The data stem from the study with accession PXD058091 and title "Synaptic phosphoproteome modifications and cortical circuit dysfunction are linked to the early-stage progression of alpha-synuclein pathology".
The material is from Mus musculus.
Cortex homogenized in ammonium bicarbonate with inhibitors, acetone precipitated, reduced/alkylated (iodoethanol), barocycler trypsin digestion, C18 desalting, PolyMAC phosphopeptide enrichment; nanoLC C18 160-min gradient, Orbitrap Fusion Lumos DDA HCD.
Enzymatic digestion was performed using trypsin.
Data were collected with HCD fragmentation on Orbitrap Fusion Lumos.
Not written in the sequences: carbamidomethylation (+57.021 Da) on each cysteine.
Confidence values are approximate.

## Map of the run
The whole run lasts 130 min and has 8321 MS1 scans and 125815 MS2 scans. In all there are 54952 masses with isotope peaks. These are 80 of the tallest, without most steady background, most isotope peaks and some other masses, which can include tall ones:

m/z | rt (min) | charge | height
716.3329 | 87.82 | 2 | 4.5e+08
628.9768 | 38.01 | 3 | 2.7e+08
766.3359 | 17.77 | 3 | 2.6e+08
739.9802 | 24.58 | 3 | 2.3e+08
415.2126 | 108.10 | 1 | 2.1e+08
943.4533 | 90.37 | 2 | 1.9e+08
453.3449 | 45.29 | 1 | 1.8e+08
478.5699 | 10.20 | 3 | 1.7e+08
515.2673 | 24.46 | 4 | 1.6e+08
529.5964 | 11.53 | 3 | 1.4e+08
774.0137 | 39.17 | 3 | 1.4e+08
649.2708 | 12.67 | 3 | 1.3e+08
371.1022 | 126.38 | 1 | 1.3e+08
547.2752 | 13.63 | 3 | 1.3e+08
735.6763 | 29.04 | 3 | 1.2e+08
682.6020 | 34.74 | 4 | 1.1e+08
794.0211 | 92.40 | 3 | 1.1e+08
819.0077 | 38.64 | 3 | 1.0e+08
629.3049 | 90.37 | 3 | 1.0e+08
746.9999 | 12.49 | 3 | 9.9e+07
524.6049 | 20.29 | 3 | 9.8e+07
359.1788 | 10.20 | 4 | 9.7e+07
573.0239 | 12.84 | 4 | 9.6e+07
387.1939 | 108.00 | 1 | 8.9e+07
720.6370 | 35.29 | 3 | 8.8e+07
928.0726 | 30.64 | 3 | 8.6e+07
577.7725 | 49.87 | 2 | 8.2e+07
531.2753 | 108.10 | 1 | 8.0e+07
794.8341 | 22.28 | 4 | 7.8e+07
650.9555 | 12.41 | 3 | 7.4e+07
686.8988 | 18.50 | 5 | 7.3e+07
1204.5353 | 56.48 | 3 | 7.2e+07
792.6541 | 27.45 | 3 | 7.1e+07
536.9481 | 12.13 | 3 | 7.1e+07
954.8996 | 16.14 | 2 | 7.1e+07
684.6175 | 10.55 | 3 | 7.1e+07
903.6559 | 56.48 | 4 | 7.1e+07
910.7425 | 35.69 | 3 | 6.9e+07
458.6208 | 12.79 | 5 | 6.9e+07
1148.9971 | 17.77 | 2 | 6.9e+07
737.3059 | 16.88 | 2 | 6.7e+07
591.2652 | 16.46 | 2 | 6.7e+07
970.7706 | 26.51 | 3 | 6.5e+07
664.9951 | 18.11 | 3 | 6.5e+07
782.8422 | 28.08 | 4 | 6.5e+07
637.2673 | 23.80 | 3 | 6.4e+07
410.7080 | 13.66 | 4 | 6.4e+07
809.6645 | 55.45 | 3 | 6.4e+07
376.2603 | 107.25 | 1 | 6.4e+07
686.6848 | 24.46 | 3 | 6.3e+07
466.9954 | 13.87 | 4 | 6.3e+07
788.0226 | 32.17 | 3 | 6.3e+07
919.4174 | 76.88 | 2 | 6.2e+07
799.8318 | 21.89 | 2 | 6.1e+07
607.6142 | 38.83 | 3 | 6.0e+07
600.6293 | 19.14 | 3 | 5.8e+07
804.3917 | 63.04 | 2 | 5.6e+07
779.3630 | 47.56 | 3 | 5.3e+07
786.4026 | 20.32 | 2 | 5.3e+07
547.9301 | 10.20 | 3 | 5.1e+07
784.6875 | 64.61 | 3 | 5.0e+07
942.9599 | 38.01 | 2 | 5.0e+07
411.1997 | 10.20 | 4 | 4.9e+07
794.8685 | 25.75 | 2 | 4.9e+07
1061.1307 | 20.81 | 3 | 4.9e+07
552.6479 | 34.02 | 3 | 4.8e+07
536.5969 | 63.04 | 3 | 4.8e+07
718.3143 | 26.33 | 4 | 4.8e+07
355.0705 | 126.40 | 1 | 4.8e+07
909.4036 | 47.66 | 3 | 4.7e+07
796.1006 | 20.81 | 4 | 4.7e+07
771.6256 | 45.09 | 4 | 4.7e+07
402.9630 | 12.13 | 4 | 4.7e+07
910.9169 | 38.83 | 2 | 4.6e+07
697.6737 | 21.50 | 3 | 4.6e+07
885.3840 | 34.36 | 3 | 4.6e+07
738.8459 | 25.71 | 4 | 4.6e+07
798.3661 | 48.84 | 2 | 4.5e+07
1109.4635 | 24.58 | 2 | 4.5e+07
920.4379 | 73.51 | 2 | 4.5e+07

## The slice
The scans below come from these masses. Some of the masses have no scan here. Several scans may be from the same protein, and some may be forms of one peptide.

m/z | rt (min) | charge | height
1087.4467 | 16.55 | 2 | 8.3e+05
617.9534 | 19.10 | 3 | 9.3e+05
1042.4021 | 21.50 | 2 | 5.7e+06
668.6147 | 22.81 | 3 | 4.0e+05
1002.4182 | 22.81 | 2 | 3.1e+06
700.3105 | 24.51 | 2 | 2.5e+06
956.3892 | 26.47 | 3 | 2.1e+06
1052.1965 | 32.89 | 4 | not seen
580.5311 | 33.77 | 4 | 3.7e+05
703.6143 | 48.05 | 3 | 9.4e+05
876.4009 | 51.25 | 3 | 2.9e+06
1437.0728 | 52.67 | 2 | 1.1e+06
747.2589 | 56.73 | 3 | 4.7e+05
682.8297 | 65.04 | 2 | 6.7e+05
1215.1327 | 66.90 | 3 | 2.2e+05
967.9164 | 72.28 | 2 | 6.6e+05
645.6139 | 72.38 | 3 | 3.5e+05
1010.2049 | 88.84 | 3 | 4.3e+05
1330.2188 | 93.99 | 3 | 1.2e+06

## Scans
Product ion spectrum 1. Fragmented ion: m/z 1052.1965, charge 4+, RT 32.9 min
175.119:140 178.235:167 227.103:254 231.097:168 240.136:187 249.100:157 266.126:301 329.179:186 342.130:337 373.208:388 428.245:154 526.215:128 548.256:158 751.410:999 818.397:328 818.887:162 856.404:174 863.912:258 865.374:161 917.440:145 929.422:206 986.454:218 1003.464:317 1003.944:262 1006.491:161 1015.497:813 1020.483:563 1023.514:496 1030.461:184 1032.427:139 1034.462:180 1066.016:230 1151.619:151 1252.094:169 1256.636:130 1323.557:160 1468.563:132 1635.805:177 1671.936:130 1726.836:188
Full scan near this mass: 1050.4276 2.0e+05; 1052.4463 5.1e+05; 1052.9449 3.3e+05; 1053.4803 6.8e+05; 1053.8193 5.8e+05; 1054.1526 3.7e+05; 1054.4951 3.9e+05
Candidate: HQPGQESTQQSDVTEDGESPEDPSGTEGQLS[Phospho]EEEKPEK
Confidence in the match: 30%
Other possibilities: HQPGQESTQQSDVTEDGESPEDPS[Phospho]GTEGQLSEEEKPEK (15%); HQPGQESTQQSDVTEDGESPEDPSGT[Phospho]EGQLSEEEKPEK (10%)
Source protein: Seipin (Bscl2, Q9Z2E9), if the peptide is right
Interpreted peaks under the best match:
y(3)	373.21
b(2)	266.13
b(5)	548.26
b(8)	865.37
b(12)	1323.56
y(16)-98	1726.84
y(16)-98^2	863.91
y(19)-98^2	1034.46
b(2)-17	249.10

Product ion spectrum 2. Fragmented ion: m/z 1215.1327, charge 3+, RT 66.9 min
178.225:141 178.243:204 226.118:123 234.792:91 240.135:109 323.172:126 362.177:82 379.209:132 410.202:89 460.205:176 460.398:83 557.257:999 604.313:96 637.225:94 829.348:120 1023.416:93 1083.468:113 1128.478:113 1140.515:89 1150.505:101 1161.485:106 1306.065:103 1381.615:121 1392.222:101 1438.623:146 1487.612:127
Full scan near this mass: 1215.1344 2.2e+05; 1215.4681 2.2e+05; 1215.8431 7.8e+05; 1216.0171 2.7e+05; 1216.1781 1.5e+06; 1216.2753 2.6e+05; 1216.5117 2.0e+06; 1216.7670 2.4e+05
Candidate: no confident match

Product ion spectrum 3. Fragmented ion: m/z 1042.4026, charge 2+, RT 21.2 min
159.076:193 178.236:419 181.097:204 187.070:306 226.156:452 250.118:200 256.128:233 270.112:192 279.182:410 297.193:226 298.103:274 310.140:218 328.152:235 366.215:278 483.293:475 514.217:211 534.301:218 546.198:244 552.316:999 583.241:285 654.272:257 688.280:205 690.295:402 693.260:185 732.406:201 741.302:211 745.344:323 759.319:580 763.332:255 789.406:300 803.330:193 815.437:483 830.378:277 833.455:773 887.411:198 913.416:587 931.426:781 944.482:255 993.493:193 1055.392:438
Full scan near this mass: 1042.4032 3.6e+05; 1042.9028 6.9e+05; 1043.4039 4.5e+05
Candidate: KPASVS[Phospho]PTT[Phospho]PTS[Phospho]PTEGEAS
Confidence in the match: 40%
Other possibilities: KPASVS[Phospho]PT[Phospho]TPTS[Phospho]PTEGEAS (35%)
Source protein: Cytoplasmic dynein 1 light intermediate chain 1 (Dync1li1, Q8R1Q8), if the peptide is right
Interpreted peaks under the best match:
y(7)	690.30
y(10)	1055.39
b(2)	226.16
b(3)	297.19
b(5)	483.29
y(2)-18	159.08
y(8)-98	759.32
b(3)-18	279.18
b(4)-18	366.22
b(6)-98	552.32
b(8)-18	830.38
b(9)-98	931.43
internal EG	187.07
internal PAS	256.13
internal PTE-18	310.14
internal PTE	328.15
internal PTEGE	514.22

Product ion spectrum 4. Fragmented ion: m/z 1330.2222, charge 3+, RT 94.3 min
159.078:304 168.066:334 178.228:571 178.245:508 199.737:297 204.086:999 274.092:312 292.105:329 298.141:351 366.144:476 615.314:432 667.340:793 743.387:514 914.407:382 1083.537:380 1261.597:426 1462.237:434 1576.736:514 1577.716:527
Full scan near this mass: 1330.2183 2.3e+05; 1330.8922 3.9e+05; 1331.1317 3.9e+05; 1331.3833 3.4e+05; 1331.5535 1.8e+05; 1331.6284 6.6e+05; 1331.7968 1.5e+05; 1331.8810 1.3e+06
Candidate: unassigned

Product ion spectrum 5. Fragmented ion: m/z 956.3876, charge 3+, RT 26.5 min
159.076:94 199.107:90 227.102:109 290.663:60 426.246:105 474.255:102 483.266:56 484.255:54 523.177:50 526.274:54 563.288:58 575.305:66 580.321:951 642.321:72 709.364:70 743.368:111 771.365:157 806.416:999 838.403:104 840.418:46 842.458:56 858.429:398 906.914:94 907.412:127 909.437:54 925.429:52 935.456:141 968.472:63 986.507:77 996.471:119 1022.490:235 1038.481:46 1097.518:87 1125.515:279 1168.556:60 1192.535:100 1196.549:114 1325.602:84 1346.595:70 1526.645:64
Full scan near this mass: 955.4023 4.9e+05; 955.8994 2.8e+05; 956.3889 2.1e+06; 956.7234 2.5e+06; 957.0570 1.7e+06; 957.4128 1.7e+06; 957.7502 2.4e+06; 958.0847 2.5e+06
Candidate: SAEPTREPGAEAES[Phospho]GS[Phospho]ESEPEPGPGPR
Confidence in the match: 95%
Source protein: Protein unc-119 homolog A (Unc119, Q9Z2R6)
Interpreted peaks:
y(4)	426.25
y(5)	483.27
y(6)	580.32
y(6)^2	290.66
y(7)	709.36
y(8)	806.42
y(9)	935.46
y(10)	1022.49
b(2)	159.08
b(6)	642.32
b(7)	771.37
b(9)	925.43
b(10)	996.47
b(11)	1125.52
b(12)	1196.55
b(13)	1325.60
y(6)-17	563.29
a(7)	743.37
a(10)	968.47
a(11)	1097.52
a(12)	1168.56
internal PT	199.11
internal EP	227.10
internal EPTR	484.26

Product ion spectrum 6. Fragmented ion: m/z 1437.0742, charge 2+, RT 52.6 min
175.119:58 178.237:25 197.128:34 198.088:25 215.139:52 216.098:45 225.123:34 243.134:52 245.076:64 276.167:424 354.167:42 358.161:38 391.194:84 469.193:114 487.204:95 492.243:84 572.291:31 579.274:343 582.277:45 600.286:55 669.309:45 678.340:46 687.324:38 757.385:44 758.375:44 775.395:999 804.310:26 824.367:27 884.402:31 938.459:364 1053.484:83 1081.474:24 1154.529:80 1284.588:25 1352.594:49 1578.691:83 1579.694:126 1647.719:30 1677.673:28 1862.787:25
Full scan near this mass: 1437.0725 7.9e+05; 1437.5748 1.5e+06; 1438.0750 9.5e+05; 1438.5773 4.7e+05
Candidate: EIEDLSQSQS[Phospho]PES[Phospho]ETDYPVSTDTR
Confidence in the match: 70%
Other possibilities: EIEDLSQS[Phospho]QSPES[Phospho]ETDYPVSTDTR (25%)
Source protein: Neurobeachin (Nbea, Q9EPN1)
Interpreted peaks under the best match:
y(1)	175.12
y(2)	276.17
y(3)	391.19
y(4)	492.24
y(5)	579.27
y(6)	678.34
y(7)	775.40
y(8)	938.46
y(9)	1053.48
y(10)	1154.53
b(2)	243.13
b(4)	487.20
b(5)	600.29
b(6)	687.32
y(7)-18	757.39
y(7)-17	758.38
y(12)-98	1352.59
y(14)-98	1578.69
b(2)-18	225.12
b(3)-18	354.17
b(4)-18	469.19
b(5)-18	582.28
b(6)-18	669.31
b(8)-18	884.40
a(2)	215.14
a(5)	572.29
internal PV	197.13
internal SQ-18	198.09
internal SQ	216.10
internal ED	245.08
internal IED	358.16
y(14)-98 M+1	1579.69

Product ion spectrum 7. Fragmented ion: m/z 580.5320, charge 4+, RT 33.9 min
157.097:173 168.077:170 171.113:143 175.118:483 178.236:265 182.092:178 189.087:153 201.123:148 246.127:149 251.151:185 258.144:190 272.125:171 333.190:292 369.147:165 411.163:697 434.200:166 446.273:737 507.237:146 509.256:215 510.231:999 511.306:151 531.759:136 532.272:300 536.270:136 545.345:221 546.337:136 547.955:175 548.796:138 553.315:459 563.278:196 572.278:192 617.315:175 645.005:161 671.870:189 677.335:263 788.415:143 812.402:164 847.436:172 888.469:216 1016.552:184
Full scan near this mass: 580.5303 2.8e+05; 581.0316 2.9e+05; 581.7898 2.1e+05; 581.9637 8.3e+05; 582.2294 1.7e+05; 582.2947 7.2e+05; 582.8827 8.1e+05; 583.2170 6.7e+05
Candidate: TSTPTGHGAS[Phospho]PTKQDDLVISAR
Confidence in the match: 40%
Other possibilities: TST[Phospho]PTGHGASPTKQDDLVISAR (40%)
Source protein: Diacylglycerol lipase-alpha (Dagla, Q6WQJ1)
Interpreted peaks under the best match:
y(1)	175.12
y(3)	333.19
y(4)	446.27
y(5)	545.35
y(8)	888.47
y(9)	1016.55
y(12)^2	671.87
y(19)^3	677.34
b(2)	189.09
b(3)-18	272.13

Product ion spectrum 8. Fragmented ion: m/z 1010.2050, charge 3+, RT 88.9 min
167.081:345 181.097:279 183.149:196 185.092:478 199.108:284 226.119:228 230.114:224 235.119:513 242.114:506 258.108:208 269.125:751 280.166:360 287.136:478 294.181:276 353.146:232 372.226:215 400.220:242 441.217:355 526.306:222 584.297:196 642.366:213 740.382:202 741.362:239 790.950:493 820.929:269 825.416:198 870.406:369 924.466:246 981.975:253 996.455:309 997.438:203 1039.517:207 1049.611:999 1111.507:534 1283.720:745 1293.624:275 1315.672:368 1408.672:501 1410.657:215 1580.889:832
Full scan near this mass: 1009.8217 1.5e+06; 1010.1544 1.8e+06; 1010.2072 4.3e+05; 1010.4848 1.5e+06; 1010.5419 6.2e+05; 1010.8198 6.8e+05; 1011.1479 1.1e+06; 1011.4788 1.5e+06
Candidate: QEINS[Phospho]PTSTVVVIPSIPHPSLNHGLLAK
Confidence in the match: 50%
Source protein: Neurobeachin (Nbea, Q9EPN1), if the peptide is right
Interpreted peaks:
y(10)	1049.61
y(12)	1283.72
y(12)^2	642.37
y(15)	1580.89
y(15)^2	790.95
b(2)	258.11
b(18)-17^2	981.98
a(2)	230.11

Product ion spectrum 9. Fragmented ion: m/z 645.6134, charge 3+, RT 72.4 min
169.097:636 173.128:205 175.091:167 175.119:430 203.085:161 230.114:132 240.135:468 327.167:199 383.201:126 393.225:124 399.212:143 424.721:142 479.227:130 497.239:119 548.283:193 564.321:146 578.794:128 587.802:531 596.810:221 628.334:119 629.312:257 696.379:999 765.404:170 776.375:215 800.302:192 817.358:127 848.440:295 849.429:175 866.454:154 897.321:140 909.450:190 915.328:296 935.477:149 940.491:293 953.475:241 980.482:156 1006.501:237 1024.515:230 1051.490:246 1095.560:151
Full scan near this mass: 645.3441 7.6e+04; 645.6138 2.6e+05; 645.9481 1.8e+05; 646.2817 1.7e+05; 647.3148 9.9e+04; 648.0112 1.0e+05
Candidate: AMAQQVFMLDTQCS[Phospho]PK
Confidence in the match: 90%
Source protein: Brefeldin A-inhibited guanine nucleotide-exchange protein 3 (Arfgef3, Q3UGY8)
Interpreted peaks:
y(6)	800.30
y(7)	915.33
b(2)	203.09
b(6)	629.31
b(7)	776.38
y(7)-98	817.36
y(7)-18	897.32
a(2)	175.09

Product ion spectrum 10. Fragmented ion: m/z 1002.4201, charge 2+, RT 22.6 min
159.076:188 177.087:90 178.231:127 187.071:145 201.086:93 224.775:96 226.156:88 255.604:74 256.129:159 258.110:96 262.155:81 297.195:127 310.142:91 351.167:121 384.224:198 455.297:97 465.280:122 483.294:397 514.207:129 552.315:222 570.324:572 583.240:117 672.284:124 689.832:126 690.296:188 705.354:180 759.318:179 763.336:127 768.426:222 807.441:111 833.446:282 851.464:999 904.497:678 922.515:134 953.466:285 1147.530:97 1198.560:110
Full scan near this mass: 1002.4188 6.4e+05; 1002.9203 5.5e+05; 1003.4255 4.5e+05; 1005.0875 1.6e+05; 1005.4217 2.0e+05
Candidate: KPASVSPTT[Phospho]PTS[Phospho]PTEGEAS
Confidence in the match: 90%
Source protein: Cytoplasmic dynein 1 light intermediate chain 1 (Dync1li1, Q8R1Q8)
Interpreted peaks:
y(2)	177.09
y(7)	690.30
b(2)	226.16
b(3)	297.20
b(4)	384.22
b(5)	483.29
b(6)	570.32
b(8)	768.43
b(11)	1147.53
y(2)-18	159.08
y(7)-18	672.28
y(8)-98	759.32
b(5)-18	465.28
b(6)-18	552.32
b(9)-98	851.46
a(5)	455.30
internal EG	187.07
internal EA	201.09
internal PAS	256.13
internal GEA	258.11

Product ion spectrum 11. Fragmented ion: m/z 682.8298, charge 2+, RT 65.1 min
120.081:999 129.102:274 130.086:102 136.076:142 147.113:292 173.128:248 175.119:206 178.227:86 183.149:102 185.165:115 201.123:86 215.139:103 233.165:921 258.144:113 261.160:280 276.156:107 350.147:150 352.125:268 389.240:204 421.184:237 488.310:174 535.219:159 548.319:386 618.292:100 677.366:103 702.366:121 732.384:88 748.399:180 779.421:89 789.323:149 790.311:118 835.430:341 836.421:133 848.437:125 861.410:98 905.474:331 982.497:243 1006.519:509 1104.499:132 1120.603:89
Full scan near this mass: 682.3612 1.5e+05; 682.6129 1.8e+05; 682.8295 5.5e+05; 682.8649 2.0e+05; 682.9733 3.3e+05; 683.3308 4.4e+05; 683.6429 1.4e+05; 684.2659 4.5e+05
Candidate: FLTGS[Phospho]YQVLEK
Confidence in the match: 90%
Other possibilities: FLT[Phospho]GSYQVLEK (5%)
Source protein: Arf-GAP with GTPase, ANK repeat and PH domain-containing protein 2 (Agap2, Q3UHD9)
Interpreted peaks under the best match:
y(1)	147.11
y(2)	276.16
y(3)	389.24
y(4)	488.31
y(9)	1104.50
b(2)	261.16
y(1)-18	129.10
y(1)-17	130.09
y(2)-18	258.14
y(8)-98	905.47
y(9)-98	1006.52
a(2)	233.17
internal LT	215.14
imm F	120.08
imm Y	136.08

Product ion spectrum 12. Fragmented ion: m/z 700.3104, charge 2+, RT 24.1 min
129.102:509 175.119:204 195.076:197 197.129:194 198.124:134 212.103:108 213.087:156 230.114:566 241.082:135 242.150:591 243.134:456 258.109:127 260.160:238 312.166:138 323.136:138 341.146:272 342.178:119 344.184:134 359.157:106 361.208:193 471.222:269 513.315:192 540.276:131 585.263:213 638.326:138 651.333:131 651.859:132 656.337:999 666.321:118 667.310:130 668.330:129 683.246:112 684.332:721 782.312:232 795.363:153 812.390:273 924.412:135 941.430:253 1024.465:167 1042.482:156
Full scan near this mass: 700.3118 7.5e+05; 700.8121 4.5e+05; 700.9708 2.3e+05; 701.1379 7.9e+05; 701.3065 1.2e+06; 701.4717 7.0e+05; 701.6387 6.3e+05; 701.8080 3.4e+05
Candidate: SGS[Phospho]KENVQETQI
Confidence in the match: 50%
Other possibilities: S[Phospho]GSKENVQETQI (45%)
Source protein: Leucine-rich repeat-containing protein 4B (Lrrc4b, P0C192)
Interpreted peaks under the best match:
y(2)	260.16
y(3)	361.21
b(6)	683.25
b(7)	782.31
y(2)-18	242.15
y(2)-17	243.13
y(3)-17	344.18
b(4)-98	342.18
b(5)-98	471.22
b(6)-98	585.26
b(7)-98	684.33
b(8)-98	812.39
b(9)-98	941.43
b(10)-98	1042.48
internal QET-18	341.15
internal QET	359.16

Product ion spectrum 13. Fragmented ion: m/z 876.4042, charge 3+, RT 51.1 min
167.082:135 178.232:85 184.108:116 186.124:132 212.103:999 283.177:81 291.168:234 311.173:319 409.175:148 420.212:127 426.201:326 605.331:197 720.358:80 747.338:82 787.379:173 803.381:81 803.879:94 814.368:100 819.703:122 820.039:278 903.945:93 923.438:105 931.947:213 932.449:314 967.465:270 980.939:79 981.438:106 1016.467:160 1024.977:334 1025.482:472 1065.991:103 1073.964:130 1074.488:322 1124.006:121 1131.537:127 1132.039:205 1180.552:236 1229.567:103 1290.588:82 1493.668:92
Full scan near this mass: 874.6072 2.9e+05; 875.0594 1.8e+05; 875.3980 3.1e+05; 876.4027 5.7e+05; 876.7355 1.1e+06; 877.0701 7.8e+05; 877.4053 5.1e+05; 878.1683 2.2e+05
Candidate: AVPNVDAGSIISDTERS[Phospho]DDGKESGK
Confidence in the match: 55%
Other possibilities: AVPNVDAGSIISDT[Phospho]ERSDDGKESGK (20%); AVPNVDAGSIIS[Phospho]DTERSDDGKESGK (20%)
Source protein: Neurobeachin (Nbea, Q9EPN1)
Interpreted peaks under the best match:
y(3)	291.17
y(4)	420.21
y(6)	605.33
y(7)	720.36
y(18)^2	980.94
y(19)^2	1016.47
y(20)^2	1073.96
y(23)^3	819.70
y(2)-18	186.12
y(12)-98	1290.59
y(15)-98^2	803.38
y(18)-98^2	931.95
y(19)-98^2	967.47
y(20)-98^2	1024.98
y(22)-98^2	1131.54
internal VPN	311.17
internal PNVD	426.20
y(15)-98^2 M+1	803.88
y(23)^3 M+1	820.04
y(18)-98^2 M+1	932.45
y(18)^2 M+1	981.44
y(20)-98^2 M+1	1025.48
y(22)-98^2 M+1	1132.04

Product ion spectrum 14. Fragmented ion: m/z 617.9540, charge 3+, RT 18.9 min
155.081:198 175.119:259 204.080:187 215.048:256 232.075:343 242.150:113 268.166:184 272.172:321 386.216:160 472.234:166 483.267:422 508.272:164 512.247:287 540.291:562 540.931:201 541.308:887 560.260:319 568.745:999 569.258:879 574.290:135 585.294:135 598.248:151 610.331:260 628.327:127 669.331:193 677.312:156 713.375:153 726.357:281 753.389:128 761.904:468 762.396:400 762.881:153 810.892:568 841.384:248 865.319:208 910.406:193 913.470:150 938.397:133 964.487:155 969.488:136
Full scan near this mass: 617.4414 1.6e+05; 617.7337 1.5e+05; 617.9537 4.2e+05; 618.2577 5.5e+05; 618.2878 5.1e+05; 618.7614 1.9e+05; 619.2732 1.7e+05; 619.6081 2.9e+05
Candidate: ACPGLAGSASGSKS[Phospho]PPATR
Confidence in the match: 80%
Source protein: Protein capicua homolog (Cic, Q924A2), if the peptide is right
Interpreted peaks:
y(1)	175.12
y(5)	541.31
y(14)^2	677.31
y(17)^2	810.89
y(17)^3	540.93
b(2)	232.08
y(6)-98	610.33
y(14)-98^2	628.33
y(16)-98^2	713.38
y(17)-98^2	761.90
a(2)	204.08
precursor-98^3	585.29
internal GLA	242.15
internal PGL	268.17

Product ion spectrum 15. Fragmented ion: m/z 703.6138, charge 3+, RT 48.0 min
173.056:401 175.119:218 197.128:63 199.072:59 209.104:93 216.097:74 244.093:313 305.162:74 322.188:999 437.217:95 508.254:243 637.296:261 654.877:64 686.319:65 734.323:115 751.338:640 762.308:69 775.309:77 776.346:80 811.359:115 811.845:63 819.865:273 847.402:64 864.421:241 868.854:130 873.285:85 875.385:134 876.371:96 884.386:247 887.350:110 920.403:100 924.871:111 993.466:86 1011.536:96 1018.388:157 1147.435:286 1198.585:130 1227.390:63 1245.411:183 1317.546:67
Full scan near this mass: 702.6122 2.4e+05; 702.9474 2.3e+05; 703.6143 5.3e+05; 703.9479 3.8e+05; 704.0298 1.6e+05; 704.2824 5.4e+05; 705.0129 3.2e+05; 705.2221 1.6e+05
Candidate: DGAESSRDS[Phospho]MEINEADFR
Confidence in the match: 60%
Other possibilities: DGAESS[Phospho]RDSMEINEADFR (35%)
Source protein: Brefeldin A-inhibited guanine nucleotide-exchange protein 3 (Arfgef3, Q3UGY8)
Interpreted peaks under the best match:
y(1)	175.12
y(2)	322.19
y(3)	437.22
y(4)	508.25
y(5)	637.30
y(6)	751.34
y(7)	864.42
y(8)	993.47
y(14)^2	868.85
b(2)	173.06
b(3)	244.09
b(11)	1245.41
y(2)-17	305.16
y(7)-17	847.40
y(13)-98^2	776.35
y(14)-98^2	819.87
y(15)-98^2	884.39
b(9)-98	887.35
b(10)-98	1018.39
b(11)-98	1147.44
b(11)-18	1227.39
a(3)	216.10

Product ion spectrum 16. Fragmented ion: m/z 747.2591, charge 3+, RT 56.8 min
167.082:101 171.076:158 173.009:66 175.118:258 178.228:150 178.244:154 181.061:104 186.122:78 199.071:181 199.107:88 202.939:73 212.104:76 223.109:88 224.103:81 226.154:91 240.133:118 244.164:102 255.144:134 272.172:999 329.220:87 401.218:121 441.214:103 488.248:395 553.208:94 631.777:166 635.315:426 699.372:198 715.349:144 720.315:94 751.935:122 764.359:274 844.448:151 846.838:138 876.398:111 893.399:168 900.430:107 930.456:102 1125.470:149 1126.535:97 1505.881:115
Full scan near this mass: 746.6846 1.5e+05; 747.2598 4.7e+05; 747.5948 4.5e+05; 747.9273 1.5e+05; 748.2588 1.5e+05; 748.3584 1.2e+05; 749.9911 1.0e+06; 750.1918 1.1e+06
Candidate: ES[Phospho]YSDSMHS[Phospho]YEEFSEPR
Confidence in the match: 40%
Other possibilities: ESYS[Phospho]DSMHS[Phospho]YEEFSEPR (30%); ESYSDS[Phospho]MHS[Phospho]YEEFSEPR (20%); ESY[Phospho]SDSMHS[Phospho]YEEFSEPR (10%)
Source protein: Protein unc-13 homolog A (Unc13a, Q4KUS2)
Interpreted peaks under the best match:
y(1)	175.12
y(2)	272.17
y(3)	401.22
y(4)	488.25
y(5)	635.32
y(6)	764.36
y(7)	893.40
y(2)-17	255.14
y(10)-98^2	631.78
b(2)-98	199.07

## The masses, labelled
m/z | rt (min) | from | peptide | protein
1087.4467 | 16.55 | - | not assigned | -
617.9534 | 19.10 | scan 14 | ACPGLAGSASGSKS[Phospho]PPATR (uncertain) | Cic, if the peptide is right
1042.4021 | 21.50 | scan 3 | KPASVS[Phospho]PTT[Phospho]PTS[Phospho]PTEGEAS (only a guess) | Dync1li1, if the peptide is right
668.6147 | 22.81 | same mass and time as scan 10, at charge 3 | KPASVSPTT[Phospho]PTS[Phospho]PTEGEAS | Dync1li1
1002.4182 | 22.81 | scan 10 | KPASVSPTT[Phospho]PTS[Phospho]PTEGEAS | Dync1li1
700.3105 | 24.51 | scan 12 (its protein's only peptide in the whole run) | SGS[Phospho]KENVQETQI (site uncertain) | Lrrc4b (rests on one peptide)
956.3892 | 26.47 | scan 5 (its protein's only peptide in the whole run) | SAEPTREPGAEAES[Phospho]GS[Phospho]ESEPEPGPGPR | Unc119 (rests on one peptide)
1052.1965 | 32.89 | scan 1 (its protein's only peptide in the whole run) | HQPGQESTQQSDVTEDGESPEDPSGTEGQLS[Phospho]EEEKPEK (only a guess) | Bscl2, if the peptide is right (rests on one peptide)
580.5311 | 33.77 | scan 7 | TSTPTGHGAS[Phospho]PTKQDDLVISAR (site uncertain) | Dagla
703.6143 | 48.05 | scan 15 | DGAESSRDS[Phospho]MEINEADFR (site uncertain) | Arfgef3
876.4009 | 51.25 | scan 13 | AVPNVDAGSIISDTERS[Phospho]DDGKESGK (site uncertain) | Nbea
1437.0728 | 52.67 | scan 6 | EIEDLSQSQS[Phospho]PES[Phospho]ETDYPVSTDTR (site uncertain) | Nbea
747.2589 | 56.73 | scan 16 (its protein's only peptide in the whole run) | ES[Phospho]YSDSMHS[Phospho]YEEFSEPR (site uncertain) | Unc13a (rests on one peptide)
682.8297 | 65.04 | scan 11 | FLTGS[Phospho]YQVLEK (site uncertain) | Agap2
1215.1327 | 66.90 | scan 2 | not assigned | -
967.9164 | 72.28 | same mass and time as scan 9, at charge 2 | AMAQQVFMLDTQCS[Phospho]PK | Arfgef3
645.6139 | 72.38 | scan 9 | AMAQQVFMLDTQCS[Phospho]PK | Arfgef3
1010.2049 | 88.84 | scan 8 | QEINS[Phospho]PTSTVVVIPSIPHPSLNHGLLAK (uncertain) | Nbea, if the peptide is right
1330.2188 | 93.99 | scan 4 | not assigned | -

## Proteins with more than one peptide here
- Scans 6 and 13: 2 peptides of Neurobeachin (Nbea, Q9EPN1). These scans cover residues 992-1015 and 1241-1265 of its 2936 residues. Scan 8 may belong here too.
- Scans 9 and 15: 2 peptides of Brefeldin A-inhibited guanine nucleotide-exchange protein 3 (Arfgef3, Q3UGY8). These scans cover residues 463-480 and 1658-1673 of its 2170 residues.